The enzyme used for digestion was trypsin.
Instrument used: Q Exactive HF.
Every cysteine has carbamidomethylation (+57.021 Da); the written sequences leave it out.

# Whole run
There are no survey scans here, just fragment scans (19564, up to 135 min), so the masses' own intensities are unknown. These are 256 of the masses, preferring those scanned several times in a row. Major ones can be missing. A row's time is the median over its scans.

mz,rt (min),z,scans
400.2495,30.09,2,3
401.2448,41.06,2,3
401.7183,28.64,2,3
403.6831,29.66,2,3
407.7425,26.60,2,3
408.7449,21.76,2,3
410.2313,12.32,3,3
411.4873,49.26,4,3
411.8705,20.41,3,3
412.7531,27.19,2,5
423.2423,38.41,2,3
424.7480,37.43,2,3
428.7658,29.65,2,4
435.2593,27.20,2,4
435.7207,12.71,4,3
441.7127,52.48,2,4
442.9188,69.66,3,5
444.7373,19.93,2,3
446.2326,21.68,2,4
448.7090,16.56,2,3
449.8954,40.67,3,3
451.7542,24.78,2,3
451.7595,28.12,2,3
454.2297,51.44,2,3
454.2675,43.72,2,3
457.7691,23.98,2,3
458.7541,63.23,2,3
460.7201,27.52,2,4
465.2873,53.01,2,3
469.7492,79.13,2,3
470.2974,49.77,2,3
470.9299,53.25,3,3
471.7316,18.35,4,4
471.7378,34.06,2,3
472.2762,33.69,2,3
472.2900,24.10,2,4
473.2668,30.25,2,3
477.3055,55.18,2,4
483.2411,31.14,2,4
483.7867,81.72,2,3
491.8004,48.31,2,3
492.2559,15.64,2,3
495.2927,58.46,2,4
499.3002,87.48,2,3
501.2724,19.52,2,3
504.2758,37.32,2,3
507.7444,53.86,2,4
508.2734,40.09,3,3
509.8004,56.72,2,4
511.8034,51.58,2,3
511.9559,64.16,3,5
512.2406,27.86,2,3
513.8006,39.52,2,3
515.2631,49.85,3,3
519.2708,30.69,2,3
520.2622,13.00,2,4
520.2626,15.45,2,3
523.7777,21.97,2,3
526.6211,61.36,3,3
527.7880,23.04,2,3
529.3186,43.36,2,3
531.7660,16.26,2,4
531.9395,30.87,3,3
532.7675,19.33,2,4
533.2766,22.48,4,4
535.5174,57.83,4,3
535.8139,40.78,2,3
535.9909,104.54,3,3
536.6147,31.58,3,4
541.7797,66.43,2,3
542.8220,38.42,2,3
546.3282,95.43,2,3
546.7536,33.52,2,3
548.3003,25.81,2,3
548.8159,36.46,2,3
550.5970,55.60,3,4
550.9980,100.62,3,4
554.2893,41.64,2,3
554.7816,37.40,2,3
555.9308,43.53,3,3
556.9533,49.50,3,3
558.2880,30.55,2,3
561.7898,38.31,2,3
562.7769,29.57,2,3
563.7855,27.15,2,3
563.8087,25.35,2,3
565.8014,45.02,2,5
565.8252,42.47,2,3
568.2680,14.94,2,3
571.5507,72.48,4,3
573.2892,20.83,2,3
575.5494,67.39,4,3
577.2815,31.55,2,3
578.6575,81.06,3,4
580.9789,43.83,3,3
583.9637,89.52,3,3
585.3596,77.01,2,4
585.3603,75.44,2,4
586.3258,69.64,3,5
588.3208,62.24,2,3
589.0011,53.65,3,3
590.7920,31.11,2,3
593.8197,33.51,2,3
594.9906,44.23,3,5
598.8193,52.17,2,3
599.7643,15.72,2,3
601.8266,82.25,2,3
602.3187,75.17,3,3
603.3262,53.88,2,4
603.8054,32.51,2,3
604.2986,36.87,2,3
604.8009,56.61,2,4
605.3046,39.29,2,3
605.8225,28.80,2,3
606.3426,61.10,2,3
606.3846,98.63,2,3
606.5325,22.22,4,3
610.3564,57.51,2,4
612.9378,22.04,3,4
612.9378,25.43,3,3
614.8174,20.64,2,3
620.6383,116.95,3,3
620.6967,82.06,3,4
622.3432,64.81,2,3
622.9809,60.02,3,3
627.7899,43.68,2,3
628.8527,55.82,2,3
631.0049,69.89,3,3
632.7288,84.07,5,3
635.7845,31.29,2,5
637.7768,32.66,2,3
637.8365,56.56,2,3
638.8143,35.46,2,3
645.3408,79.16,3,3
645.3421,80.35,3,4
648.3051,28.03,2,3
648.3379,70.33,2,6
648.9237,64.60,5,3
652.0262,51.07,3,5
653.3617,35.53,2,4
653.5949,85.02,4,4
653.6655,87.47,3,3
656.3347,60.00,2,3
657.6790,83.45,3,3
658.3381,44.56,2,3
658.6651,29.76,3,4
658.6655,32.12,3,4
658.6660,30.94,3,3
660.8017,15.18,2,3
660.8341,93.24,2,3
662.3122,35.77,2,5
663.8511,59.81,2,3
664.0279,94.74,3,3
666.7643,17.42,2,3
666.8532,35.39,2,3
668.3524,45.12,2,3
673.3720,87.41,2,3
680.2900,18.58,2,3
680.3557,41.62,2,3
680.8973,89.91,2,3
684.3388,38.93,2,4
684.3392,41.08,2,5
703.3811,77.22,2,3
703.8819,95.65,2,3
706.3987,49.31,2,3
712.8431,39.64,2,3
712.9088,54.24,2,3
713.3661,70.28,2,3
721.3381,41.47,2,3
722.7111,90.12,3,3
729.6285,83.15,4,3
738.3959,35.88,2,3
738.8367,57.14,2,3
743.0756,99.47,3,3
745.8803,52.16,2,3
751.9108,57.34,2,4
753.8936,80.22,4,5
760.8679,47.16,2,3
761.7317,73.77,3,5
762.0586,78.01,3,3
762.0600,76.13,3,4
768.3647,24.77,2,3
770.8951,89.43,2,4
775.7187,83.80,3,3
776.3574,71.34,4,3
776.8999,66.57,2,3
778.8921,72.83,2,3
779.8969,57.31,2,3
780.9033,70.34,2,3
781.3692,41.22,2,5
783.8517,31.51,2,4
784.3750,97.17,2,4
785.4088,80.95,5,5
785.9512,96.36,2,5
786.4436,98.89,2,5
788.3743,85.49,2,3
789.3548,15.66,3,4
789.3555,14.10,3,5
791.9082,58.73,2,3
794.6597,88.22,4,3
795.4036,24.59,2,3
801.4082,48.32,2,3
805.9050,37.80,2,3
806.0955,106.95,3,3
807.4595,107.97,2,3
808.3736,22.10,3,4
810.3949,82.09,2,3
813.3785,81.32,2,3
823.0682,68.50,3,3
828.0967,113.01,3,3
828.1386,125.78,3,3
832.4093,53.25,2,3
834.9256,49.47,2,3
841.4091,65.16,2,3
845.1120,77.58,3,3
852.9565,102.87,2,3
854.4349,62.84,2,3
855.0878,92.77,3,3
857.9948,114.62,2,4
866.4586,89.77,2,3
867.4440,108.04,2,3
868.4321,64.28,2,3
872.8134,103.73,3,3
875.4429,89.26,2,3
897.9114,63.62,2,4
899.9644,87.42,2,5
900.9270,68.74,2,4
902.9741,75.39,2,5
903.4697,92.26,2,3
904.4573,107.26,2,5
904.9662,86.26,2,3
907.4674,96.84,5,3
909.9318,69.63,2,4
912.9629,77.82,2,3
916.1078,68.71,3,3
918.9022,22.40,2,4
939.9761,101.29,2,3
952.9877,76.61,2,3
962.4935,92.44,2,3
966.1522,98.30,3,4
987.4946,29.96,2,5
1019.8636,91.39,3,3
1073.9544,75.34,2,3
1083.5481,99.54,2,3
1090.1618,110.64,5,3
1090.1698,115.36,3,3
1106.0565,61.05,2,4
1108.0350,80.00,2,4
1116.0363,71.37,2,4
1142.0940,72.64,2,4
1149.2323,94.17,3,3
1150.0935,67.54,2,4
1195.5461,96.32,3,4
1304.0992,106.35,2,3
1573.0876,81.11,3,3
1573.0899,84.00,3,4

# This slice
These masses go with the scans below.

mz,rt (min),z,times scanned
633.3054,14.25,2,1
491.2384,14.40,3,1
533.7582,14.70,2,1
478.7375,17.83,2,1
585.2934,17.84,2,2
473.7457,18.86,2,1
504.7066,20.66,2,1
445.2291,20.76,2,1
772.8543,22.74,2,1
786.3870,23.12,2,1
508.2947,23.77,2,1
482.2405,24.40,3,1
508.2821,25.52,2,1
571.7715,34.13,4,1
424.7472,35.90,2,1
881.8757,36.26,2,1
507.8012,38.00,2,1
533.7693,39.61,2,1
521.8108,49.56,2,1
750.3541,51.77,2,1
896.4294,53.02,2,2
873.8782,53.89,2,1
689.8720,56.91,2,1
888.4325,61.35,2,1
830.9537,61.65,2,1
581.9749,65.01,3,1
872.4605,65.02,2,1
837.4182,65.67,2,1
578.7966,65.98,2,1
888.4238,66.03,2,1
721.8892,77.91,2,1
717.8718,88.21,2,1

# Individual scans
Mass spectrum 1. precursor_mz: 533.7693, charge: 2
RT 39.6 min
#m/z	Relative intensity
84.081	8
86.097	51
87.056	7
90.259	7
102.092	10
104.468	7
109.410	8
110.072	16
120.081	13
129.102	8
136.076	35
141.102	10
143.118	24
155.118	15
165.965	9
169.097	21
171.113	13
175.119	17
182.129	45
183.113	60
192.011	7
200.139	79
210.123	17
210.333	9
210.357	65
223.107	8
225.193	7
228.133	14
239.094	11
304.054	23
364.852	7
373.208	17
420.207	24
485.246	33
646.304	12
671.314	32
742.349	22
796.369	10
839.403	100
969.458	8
Proposed peptide: QVPAADYFR (0.99)
Assigned peaks: imm. F (120.081); imm. Y (136.076); internal PA-CO (141.102); internal PA (169.097); y1 (175.119); a2 (200.139); b2-H2O (210.123); b2 (228.133); y7++ (420.207); y3 (485.246); y5 (671.314); y6 (742.349); y7 (839.403)

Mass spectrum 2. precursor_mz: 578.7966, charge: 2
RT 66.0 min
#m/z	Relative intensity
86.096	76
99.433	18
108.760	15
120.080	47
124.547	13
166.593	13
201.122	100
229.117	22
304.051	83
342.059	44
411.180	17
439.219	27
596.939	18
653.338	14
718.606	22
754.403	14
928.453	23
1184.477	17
Proposed peptide: DIFQTIYEK (0.90)
Assigned peaks: imm. L/I (86.096); imm. F (120.080); a2 (201.122); b2 (229.117); y3 (439.219); y5 (653.338)

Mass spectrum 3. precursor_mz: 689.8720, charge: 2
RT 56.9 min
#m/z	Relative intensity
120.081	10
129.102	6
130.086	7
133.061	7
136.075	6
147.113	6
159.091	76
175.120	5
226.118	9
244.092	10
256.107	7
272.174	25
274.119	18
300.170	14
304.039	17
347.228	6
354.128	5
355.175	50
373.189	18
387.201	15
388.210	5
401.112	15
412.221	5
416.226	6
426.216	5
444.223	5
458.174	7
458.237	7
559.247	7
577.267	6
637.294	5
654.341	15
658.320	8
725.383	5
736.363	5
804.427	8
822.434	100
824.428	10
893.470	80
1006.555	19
Proposed peptide: VSWIAPAGSYTVK (0.99)
Assigned peaks: y1-H2O (129.102); y1-NH3 (130.086); imm. Y (136.075); y1 (147.113); imm. W (159.091); internal PAG (226.118); internal SW-H2O (256.107); internal WI-CO (272.174); internal SW (274.119); internal WI (300.170); y3 (347.228); b3-H2O (355.175); b3 (373.189); internal SWI (387.201); internal SWIA (458.237); y6 (654.341); y7 (725.383); y8-H2O (804.427); y8 (822.434); y9 (893.470); y10 (1006.555)

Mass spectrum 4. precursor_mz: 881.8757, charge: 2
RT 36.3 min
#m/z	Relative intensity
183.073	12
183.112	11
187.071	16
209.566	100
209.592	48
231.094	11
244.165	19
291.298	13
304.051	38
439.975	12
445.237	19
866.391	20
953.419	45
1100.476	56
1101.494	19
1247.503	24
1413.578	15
Proposed peptide: GEVTEM(+15.99)FSYEESNPK (0.99)
Assigned peaks: b2 (187.071); y2 (244.165); y4 (445.237); y7 (866.391); y8 (953.419); y9 (1100.476); y10 (1247.503)

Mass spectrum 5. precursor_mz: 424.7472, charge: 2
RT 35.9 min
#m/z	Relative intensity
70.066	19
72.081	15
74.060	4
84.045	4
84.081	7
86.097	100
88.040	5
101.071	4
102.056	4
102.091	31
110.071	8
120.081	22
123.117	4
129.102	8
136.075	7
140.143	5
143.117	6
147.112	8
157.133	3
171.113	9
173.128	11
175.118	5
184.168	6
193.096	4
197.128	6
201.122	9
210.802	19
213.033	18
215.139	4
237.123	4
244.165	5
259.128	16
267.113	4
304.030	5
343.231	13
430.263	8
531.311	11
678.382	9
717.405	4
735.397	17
Proposed peptide: LGFTSPVK (0.99)
Assigned peaks: imm. P (70.066); imm. V (72.081); imm. T (74.060); imm. K-NH3 (84.081); imm. L/I (86.097); imm. F (120.081); y1-H2O (129.102); a2 (143.117); y1 (147.112); b2 (171.113); internal PV (197.128); y3 (343.231); y4 (430.263); y5 (531.311); y6 (678.382); y7-H2O (717.405); y7 (735.397)

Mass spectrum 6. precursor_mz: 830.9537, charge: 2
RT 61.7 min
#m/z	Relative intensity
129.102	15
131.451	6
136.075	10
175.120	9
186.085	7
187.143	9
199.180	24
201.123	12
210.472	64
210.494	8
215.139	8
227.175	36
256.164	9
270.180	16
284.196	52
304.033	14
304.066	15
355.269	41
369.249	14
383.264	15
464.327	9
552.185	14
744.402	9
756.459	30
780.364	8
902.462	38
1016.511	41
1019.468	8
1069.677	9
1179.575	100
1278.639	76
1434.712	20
Proposed peptide: LLGVVYNASNNELVR (0.99)
Assigned peaks: imm. Y (136.075); y1 (175.120); internal NA (186.085); a2 (199.180); b2 (227.175); internal GVV (256.164); internal LGV (270.180); b3 (284.196); a4 (355.269); internal LGVV (369.249); b4 (383.264); b5-H2O (464.327); y6 (744.402); y8 (902.462); y9 (1016.511); y10 (1179.575); y11 (1278.639); y13 (1434.712)

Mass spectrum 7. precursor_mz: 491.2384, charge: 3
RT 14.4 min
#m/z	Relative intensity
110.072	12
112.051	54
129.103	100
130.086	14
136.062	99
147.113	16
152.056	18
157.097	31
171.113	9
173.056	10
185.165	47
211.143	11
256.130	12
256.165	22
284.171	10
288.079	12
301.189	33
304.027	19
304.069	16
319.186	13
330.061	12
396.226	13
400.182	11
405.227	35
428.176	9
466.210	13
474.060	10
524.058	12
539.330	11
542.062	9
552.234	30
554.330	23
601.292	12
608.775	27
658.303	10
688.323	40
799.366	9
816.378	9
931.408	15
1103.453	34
Proposed peptide: GVVLGDDQSETSHK (0.99)
Assigned peaks: imm. H (110.072); a2 (129.103); y1-NH3 (130.086); y1 (147.113); b2 (157.097); internal LG (171.113); internal GD (173.056); b3 (256.165); y2 (284.171); y7-NH3++ (400.182); y8++ (466.210); y10++ (552.234); y5 (601.292); y11++ (608.775); y12++ (658.303); y6 (688.323); y7-NH3 (799.366); y7 (816.378); y8 (931.408); y10 (1103.453)

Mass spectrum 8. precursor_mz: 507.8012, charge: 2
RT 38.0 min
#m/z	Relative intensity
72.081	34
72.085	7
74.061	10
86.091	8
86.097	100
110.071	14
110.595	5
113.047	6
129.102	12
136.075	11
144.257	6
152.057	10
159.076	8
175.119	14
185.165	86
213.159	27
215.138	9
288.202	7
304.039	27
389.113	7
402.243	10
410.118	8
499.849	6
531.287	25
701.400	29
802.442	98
Proposed peptide: LVTGIENIR (0.99)
Assigned peaks: imm. V (72.081); imm. T (74.061); imm. L/I (86.097); internal TG (159.076); y1 (175.119); a2 (185.165); b2 (213.159); y2 (288.202); y3 (402.243); y4 (531.287); y6 (701.400); y7 (802.442)

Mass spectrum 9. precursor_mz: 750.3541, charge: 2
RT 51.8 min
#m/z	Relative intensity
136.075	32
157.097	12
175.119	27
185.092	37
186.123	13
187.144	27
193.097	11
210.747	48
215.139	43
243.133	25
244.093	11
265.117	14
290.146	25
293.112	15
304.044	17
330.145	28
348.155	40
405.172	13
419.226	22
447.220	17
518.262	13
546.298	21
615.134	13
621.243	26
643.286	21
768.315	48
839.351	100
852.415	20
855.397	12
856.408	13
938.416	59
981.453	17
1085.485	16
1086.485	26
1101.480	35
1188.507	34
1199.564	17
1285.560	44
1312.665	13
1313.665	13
Proposed peptide: ITPSYVAFTDDDR (0.99)
Assigned peaks: imm. Y (136.075); internal PS-CO (157.097); y1 (175.119); internal PS (185.092); a2 (187.144); b2 (215.139); y2 (290.146); internal PSY-H2O (330.145); internal PSY (348.155); y3 (405.172); internal VAFT (419.226); internal PSYV (447.220); internal PSYVA (518.262); y5 (621.243); y11++ (643.286); y6 (768.315); y7 (839.351); y8 (938.416); y9 (1101.480); y10 (1188.507); y11 (1285.560)

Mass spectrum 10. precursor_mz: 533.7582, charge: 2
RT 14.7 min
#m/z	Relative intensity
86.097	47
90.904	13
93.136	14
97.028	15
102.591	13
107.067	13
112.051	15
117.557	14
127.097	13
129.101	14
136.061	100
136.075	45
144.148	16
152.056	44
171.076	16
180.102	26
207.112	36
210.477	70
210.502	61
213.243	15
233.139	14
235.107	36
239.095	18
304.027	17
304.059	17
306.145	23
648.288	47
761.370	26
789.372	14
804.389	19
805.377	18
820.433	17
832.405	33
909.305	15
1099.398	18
Proposed peptide: YAAICQANR (0.90)
Assigned peaks: imm. L/I (86.097); imm. Y (136.075); a2 (207.112); b2 (235.107); b3 (306.145); y5 (648.288); y6 (761.370); y7 (832.405)

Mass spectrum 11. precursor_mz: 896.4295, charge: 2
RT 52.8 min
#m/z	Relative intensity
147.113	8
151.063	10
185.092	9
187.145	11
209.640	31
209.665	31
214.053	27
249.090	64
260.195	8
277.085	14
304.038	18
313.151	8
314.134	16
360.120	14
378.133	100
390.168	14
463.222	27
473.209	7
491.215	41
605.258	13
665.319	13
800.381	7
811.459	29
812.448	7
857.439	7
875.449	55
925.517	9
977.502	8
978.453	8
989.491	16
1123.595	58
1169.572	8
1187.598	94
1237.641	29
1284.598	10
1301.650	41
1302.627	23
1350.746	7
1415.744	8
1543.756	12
Proposed peptide: TM(+15.99)EINPTNPIM(+15.99)EELK (0.99)
Assigned peaks: y1 (147.113); b2-CH4SO (185.092); b2 (249.090); y2 (260.195); internal M(+15.99)E (277.085); internal NPT (313.151); b3-CH4SO (314.134); b3-H2O (360.120); b3 (378.133); internal M(+15.99)EI (390.168); a4 (463.222); b4-H2O (473.209); b4 (491.215); b5 (605.258); y5 (665.319); y7-CH4SO (811.459); y7-H2O (857.439); y7 (875.449); y8 (989.491); y10-CH4SO (1123.595); y10-H2O (1169.572); y10 (1187.598); y11-CH4SO (1237.641); y11-NH3 (1284.598); y11 (1301.650); y13 (1543.756)

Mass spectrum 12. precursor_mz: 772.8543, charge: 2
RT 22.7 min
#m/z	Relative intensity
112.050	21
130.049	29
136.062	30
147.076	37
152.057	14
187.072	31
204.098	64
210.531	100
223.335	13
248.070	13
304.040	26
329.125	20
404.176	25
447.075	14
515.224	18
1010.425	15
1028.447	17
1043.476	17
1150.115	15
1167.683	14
Proposed peptide: CSVTVSHEQIAEGQ (0.90)
Assigned peaks: y1-NH3 (130.049); y1 (147.076); y2-NH3 (187.072); y2 (204.098); b2 (248.070); b3-H2O (329.125); y4 (404.176); b9-H2O (1010.425); b9 (1028.447)

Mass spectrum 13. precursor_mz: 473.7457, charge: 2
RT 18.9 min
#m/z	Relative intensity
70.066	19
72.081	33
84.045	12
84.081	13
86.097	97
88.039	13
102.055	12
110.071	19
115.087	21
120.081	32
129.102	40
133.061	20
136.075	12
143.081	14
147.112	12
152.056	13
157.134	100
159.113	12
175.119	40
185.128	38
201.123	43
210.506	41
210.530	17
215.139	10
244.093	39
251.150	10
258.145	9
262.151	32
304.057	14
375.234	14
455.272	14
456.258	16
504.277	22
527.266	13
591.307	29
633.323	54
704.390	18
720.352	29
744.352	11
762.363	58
Proposed peptide: ALEEESIR (0.99)
Assigned peaks: imm. E-H2O (84.045); imm. L/I (86.097); imm. E (102.055); a2 (157.134); y1 (175.119); b2 (185.128); internal SI (201.123); y3 (375.234); y4 (504.277); y5 (633.323); y6-H2O (744.352); y6 (762.363)

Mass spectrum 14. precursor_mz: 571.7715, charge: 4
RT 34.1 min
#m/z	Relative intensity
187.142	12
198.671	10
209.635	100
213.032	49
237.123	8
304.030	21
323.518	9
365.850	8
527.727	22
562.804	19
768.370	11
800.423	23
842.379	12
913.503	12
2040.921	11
Proposed peptide: LPQHYELVYSPDSQEGHER (0.60)
Assigned peaks: y9++ (527.727); b6 (768.370); y7 (842.379)

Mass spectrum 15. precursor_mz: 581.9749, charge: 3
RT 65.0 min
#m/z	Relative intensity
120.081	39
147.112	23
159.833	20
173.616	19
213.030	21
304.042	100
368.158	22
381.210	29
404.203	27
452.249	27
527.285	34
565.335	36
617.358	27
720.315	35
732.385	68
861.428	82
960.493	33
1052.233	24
Proposed peptide: AGAEVVVASVEDTEIVR (0.90)
Assigned peaks: b6 (527.285); y5 (617.358); y6 (732.385); y7 (861.428); y8 (960.493)

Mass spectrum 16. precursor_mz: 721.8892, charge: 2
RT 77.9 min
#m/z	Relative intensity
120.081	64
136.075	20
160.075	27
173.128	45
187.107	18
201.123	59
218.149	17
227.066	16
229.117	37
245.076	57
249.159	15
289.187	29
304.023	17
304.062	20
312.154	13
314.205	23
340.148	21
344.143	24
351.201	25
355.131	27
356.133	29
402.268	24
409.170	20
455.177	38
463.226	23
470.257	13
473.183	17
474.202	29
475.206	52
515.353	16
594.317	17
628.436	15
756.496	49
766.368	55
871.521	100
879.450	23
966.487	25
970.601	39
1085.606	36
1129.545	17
Proposed peptide: EDLDVDGALLLAAK (0.99)
Assigned peaks: y2-NH3 (201.123); y2 (218.149); b2-H2O (227.066); internal DL (229.117); b2 (245.076); y3 (289.187); b3-H2O (340.148); internal DLD (344.143); y4 (402.268); b4-H2O (455.177); b4 (473.183); y5 (515.353); y6 (628.436); y8 (756.496); y9 (871.521); y10 (970.601); y11 (1085.606)

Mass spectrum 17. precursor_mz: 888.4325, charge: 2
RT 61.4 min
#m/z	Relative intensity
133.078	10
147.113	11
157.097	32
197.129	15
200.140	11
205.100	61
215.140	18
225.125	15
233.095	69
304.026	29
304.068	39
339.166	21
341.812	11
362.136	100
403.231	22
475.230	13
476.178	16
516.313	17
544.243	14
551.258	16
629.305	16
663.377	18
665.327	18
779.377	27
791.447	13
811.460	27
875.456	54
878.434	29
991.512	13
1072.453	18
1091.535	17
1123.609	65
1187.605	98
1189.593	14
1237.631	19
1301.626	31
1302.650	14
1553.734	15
Compared with scan 11, this peptide measures about 15.99 Da lighter. Shared peaks include scan 11's y1, y5, y7, y10 and y11. Shifted by that mass: that scan's b2 to 233.095, b3 to 362.136, b4 to 475.230.
Proposed peptide: TMEINPTNPIM(+15.99)EELK (0.99)
Assigned peaks: y1 (147.113); a2 (205.100); b2 (233.095); b3 (362.136); b4 (475.230); y5 (665.327); y7-CH4SO (811.460); y7 (875.456); y10 (1187.605); y11 (1301.626)

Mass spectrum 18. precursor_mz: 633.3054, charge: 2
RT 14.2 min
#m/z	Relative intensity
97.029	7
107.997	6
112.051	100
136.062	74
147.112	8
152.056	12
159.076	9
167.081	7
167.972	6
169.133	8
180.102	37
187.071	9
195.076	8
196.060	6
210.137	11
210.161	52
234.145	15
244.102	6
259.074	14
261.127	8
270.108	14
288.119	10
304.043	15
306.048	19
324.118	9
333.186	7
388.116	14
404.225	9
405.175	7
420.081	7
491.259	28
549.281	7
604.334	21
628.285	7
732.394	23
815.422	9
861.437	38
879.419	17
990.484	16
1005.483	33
Proposed peptide: DATVM(+15.99)QQEISK (0.99)
Assigned peaks: y1 (147.112); a2 (159.076); b2 (187.071); y2 (234.145); b3-H2O (270.108); b3 (288.119); y5 (604.334); y6 (732.394); y7-CH4SO (815.422); y7 (879.419)
Apparently also in the isolation window: EM(+15.99)EEQLSAASR (2+, m/z 633.78): y3 (333.186); y4 (404.225); y5 (491.259); y8 (861.437); y9 (990.484)

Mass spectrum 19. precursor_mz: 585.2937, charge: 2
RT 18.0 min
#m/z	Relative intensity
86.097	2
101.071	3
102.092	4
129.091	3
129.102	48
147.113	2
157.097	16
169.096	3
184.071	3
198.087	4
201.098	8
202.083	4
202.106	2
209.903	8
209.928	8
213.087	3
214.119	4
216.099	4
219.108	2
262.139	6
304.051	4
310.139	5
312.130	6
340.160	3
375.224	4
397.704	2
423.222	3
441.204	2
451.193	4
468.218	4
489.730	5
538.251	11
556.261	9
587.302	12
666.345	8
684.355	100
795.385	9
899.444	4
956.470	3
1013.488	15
Proposed peptide: GVGGSQPPDIDK (0.99)
Assigned peaks: imm. L/I (86.097); imm. Q (101.071); a2 (129.102); y1 (147.113); b2 (157.097); internal GGS-H2O (184.071); internal SQ-H2O (198.087); internal GGS (202.083); internal PD (213.087); b3 (214.119); internal SQ (216.099); y2 (262.139); internal PPD (310.139); b5-H2O (340.160); y3 (375.224); y7-H2O++ (397.704); internal PPDI (423.222); b6-H2O (468.218); internal PPDID (538.251); y5 (587.302); y6-H2O (666.345); y6 (684.355); y7-NH3 (795.385); y8 (899.444); y9 (956.470); y10 (1013.488)

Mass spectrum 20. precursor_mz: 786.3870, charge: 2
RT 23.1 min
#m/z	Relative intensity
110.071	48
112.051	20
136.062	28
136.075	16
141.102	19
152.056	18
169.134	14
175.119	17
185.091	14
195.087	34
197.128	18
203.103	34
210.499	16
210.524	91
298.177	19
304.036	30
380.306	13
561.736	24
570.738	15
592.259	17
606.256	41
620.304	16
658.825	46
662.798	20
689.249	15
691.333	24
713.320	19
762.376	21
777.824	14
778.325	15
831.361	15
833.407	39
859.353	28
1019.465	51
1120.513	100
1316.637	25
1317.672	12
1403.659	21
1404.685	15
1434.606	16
Proposed peptide: APSPVTGEAAATASADR (0.99)
Assigned peaks: a2 (141.102); y1 (175.119); internal PVT (298.177); y6 (620.304); y14++ (658.825); y7 (691.333); y8 (762.376); y9 (833.407); y11 (1019.465); y12 (1120.513); y14 (1316.637); y15 (1403.659)
Apparently also in the isolation window: HGSYEDAVHSGALND (2+, m/z 786.34): b2 (195.087); b6 (689.249); y7 (713.320); b8 (859.353); y14 (1434.606)

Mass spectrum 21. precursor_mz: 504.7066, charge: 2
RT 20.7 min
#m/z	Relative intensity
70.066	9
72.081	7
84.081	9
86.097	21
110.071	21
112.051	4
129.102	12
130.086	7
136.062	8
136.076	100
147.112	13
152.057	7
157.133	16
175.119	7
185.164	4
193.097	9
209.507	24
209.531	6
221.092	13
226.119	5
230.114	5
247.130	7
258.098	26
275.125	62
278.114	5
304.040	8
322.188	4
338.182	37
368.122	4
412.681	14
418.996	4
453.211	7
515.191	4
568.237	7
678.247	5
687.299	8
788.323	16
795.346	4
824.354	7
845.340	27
Proposed peptide: YGGYDDYR (0.99)
Assigned peaks: imm. Y (136.076); y1 (175.119); a2 (193.097); b2 (221.092); b3 (278.114); y2 (338.182); y3 (453.211); y4 (568.237); y6 (788.323); y7 (845.340)

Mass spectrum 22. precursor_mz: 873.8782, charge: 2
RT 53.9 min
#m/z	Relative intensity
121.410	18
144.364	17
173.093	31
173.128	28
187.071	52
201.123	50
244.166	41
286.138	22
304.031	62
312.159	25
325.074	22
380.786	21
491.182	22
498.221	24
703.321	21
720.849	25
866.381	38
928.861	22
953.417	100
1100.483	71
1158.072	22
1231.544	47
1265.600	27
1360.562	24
Relative to scan 4, this peptide measures about 16.00 Da lighter. Recurring here: that scan's b2, y2, y7, y8 and y9.
Proposed peptide: GEVTEMFSYEESNPK (0.99)
Assigned peaks: internal VT-CO (173.128); b2 (187.071); internal VT (201.123); y2 (244.166); b3 (286.138); b5-H2O (498.221); y6 (703.321); y7 (866.381); y8 (953.417); y9 (1100.483); y11 (1360.562)

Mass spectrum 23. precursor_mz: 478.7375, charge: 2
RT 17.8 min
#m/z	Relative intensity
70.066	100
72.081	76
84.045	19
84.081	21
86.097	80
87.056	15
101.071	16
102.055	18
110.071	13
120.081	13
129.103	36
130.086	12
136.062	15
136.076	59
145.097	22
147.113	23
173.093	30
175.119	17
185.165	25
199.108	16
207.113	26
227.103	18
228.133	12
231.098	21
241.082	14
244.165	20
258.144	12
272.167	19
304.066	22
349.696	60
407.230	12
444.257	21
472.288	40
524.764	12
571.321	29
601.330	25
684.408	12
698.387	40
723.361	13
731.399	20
Proposed peptide: EEPESLPR (0.99)
Assigned peaks: imm. P (70.066); imm. E-H2O (84.045); imm. L/I (86.097); a1 (102.055); y1 (175.119); internal EP-CO (199.108); internal EP (227.103); y4-NH3++ (228.133); a2 (231.098); b2-H2O (241.082); y6++ (349.696); y4 (472.288); y5 (601.330); y6 (698.387)

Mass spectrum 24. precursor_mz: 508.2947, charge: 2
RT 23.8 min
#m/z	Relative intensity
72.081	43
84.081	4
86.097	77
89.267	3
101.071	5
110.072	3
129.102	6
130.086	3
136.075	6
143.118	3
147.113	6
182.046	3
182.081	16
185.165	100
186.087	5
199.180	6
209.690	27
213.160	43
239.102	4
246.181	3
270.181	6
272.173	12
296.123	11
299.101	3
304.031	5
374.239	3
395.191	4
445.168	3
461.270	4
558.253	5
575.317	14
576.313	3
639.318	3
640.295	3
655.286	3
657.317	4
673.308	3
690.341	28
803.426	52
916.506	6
Proposed peptide: VLLDNSQVK (0.99)
Assigned peaks: imm. V (72.081); imm. K-NH3 (84.081); imm. L/I (86.097); imm. Q (101.071); y1-H2O (129.102); y1-NH3 (130.086); y1 (147.113); a2 (185.165); b2 (213.160); y2 (246.181); y3 (374.239); internal DNSQ (445.168); y4 (461.270); y5 (575.317); y6-NH3 (673.308); y6 (690.341); y7 (803.426); y8 (916.506)

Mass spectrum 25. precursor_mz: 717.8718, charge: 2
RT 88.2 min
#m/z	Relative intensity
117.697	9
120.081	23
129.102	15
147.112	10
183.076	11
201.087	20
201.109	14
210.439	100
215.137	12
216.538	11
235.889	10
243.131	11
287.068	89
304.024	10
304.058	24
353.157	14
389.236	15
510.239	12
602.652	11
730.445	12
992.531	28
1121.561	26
Proposed peptide: EALEDFDLLLEK (0.99)
Assigned peaks: imm. F (120.081); y1-H2O (129.102); y1 (147.112); b2-H2O (183.076); b2 (201.087); y3 (389.236); y6 (730.445); y8 (992.531); y9 (1121.561)

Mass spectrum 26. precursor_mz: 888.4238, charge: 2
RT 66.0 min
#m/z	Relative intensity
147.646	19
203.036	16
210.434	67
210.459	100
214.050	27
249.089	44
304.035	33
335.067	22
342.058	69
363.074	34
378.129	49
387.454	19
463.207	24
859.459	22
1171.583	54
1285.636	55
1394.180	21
Compared with scan 11, the neutral mass is about 16.01 Da lighter. Recurring here: that scan's b2 and b3. Shifted by that mass: that scan's y10 to 1171.583, y11 to 1285.636.
Proposed peptide: TM(+15.99)EINPTNPIMEELK (0.90)
Assigned peaks: b2 (249.089); b3 (378.129); y7 (859.459); y10 (1171.583); y11 (1285.636)

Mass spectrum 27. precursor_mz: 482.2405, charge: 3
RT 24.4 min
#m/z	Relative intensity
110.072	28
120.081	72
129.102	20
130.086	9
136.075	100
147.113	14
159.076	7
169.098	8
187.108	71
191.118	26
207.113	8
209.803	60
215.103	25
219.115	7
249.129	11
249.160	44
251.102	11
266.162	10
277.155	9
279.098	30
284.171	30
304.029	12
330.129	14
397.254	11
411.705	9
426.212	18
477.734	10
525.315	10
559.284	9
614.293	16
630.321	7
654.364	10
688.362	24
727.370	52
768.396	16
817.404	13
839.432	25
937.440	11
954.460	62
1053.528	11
Proposed peptide: IYDVDANEQLHK (0.99)
Assigned peaks: imm. H (110.072); y1-H2O (129.102); y1-NH3 (130.086); imm. Y (136.075); y1 (147.113); internal DV-CO (187.108); internal DV (215.103); a2 (249.160); internal YD-CO (251.102); y2-H2O (266.162); b2 (277.155); internal YD (279.098); y2 (284.171); internal DVD (330.129); y3 (397.254); y7-NH3++ (411.705); y8++ (477.734); y4 (525.315); y6 (768.396); y7 (839.432); y8-NH3 (937.440); y8 (954.460); y9 (1053.528)

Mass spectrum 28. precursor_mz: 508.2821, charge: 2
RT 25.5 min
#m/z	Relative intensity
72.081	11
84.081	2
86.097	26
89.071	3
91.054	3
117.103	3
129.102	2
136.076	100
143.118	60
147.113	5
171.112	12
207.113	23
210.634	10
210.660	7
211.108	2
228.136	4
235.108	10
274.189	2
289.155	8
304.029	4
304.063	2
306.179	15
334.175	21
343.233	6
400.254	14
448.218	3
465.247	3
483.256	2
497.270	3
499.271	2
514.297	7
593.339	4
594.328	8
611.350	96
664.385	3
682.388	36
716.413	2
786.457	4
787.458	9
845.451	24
Proposed peptide: GLYAPNGPVK (0.99)
Assigned peaks: imm. V (72.081); imm. K-NH3 (84.081); imm. L/I (86.097); y1-H2O (129.102); imm. Y (136.076); a2 (143.118); y1 (147.113); b2 (171.112); internal YA-CO (207.113); internal YA (235.108); y6++ (306.179); b3 (334.175); y3 (343.233); y4 (400.254); internal PNGPV (465.247); y5-NH3 (497.270); parent-H2O++ (499.271); y5 (514.297); y6-NH3 (594.328); y6 (611.350); y7 (682.388); y8 (845.451)

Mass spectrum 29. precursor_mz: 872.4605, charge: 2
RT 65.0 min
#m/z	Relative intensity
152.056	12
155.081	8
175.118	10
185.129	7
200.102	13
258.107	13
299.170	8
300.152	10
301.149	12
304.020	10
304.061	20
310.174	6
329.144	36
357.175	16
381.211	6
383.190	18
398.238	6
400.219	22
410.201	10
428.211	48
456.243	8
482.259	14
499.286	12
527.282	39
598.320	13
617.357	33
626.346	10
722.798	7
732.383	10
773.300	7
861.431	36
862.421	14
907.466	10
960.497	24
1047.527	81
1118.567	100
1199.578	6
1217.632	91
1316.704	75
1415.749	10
The same neutral mass as scan 15, at another charge and at about the same time. Shared peaks include scan 15's b6, y5, y6, y7 and y8.
Proposed peptide: AGAEVVVASVEDTEIVR (0.99)
Assigned peaks: y1 (175.118); b3 (200.102); internal GAE (258.107); internal AEV (300.152); a4 (301.149); b4 (329.144); internal GAEV (357.175); a5 (400.219); b5-H2O (410.201); b5 (428.211); y4-NH3 (499.286); b6 (527.282); y5 (617.357); b7 (626.346); y6 (732.383); y7 (861.431); y8 (960.497); y9 (1047.527); y10 (1118.567); y11 (1217.632); y12 (1316.704); y13 (1415.749)

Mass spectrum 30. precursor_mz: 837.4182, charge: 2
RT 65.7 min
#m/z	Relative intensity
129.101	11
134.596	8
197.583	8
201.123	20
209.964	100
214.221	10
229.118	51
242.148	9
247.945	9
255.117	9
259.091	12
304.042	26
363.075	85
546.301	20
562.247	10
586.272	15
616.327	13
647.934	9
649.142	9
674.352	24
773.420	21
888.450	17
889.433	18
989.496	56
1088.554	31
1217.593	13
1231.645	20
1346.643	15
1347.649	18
Proposed peptide: DLVEEVTDVQGSVQR (0.99)
Assigned peaks: a2 (201.123); b2 (229.118); internal EE (259.091); y5 (546.301); b5 (586.272); y6 (674.352); y7 (773.420); y8 (888.450); y9 (989.496); y10 (1088.554); y11 (1217.593); y12 (1346.643); y12 M+1 (1347.649)

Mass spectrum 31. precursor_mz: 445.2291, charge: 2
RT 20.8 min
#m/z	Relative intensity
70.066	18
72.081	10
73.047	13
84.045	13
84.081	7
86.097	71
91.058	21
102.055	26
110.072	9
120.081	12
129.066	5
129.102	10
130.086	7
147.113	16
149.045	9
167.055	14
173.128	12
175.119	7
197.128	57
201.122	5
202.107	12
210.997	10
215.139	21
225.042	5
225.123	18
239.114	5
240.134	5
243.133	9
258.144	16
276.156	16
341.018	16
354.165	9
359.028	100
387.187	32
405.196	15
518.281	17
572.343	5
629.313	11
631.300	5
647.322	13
Proposed peptide: ELEIEEK (0.75); else LEELEEK (0.20)
Assigned peaks for the first candidate: imm. E-H2O (84.045); imm. K-NH3 (84.081); imm. L/I (86.097); a1 (102.055); y1-H2O (129.102); y1-NH3 (130.086); y1 (147.113); a2 (215.139); b2-H2O (225.123); b2 (243.133); y2-H2O (258.144); y2 (276.156); b3-H2O (354.165); y3-H2O (387.187); y3 (405.196); y4 (518.281); y5-H2O (629.313); y5 (647.322)

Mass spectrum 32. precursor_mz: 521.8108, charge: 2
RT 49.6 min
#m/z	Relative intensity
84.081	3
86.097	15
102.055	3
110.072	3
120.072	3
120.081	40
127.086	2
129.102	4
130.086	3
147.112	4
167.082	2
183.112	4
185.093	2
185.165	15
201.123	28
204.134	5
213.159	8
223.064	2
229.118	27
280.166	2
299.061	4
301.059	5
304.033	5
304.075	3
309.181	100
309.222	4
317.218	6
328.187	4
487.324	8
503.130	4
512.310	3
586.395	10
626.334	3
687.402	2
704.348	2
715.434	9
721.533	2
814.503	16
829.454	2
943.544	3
Proposed peptide: VEVEVGLIGK (0.99)
Assigned peaks: imm. K-NH3 (84.081); imm. L/I (86.097); imm. E (102.055); y1-H2O (129.102); y1-NH3 (130.086); y1 (147.112); a2 (201.123); y2 (204.134); b2 (229.118); y3 (317.218); b3 (328.187); y5 (487.324); y6 (586.395); y7 (715.434); y8 (814.503); y9 (943.544)

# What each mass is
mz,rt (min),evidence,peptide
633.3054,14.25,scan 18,DATVM(+15.99)QQEISK
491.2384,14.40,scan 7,GVVLGDDQSETSHK
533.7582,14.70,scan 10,YAAICQANR
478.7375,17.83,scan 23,EEPESLPR
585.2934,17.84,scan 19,GVGGSQPPDIDK
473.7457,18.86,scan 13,ALEEESIR
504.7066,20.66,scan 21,YGGYDDYR
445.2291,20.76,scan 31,ELEIEEK (uncertain)
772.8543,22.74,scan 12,CSVTVSHEQIAEGQ
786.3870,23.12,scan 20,APSPVTGEAAATASADR
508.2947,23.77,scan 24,VLLDNSQVK
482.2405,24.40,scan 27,IYDVDANEQLHK
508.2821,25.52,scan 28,GLYAPNGPVK
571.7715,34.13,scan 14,LPQHYELVYSPDSQEGHER (uncertain)
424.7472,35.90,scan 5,LGFTSPVK
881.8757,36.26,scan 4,GEVTEM(+15.99)FSYEESNPK
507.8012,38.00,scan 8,LVTGIENIR
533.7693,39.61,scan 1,QVPAADYFR
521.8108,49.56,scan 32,VEVEVGLIGK
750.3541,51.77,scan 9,ITPSYVAFTDDDR
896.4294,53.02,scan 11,TM(+15.99)EINPTNPIM(+15.99)EELK
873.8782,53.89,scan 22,GEVTEMFSYEESNPK
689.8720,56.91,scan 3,VSWIAPAGSYTVK
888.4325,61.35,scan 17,TMEINPTNPIM(+15.99)EELK
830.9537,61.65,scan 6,LLGVVYNASNNELVR
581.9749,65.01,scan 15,AGAEVVVASVEDTEIVR
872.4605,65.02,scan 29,AGAEVVVASVEDTEIVR
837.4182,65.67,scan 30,DLVEEVTDVQGSVQR
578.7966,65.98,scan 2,DIFQTIYEK
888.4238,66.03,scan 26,TM(+15.99)EINPTNPIMEELK
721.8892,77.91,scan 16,EDLDVDGALLLAAK
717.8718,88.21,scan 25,EALEDFDLLLEK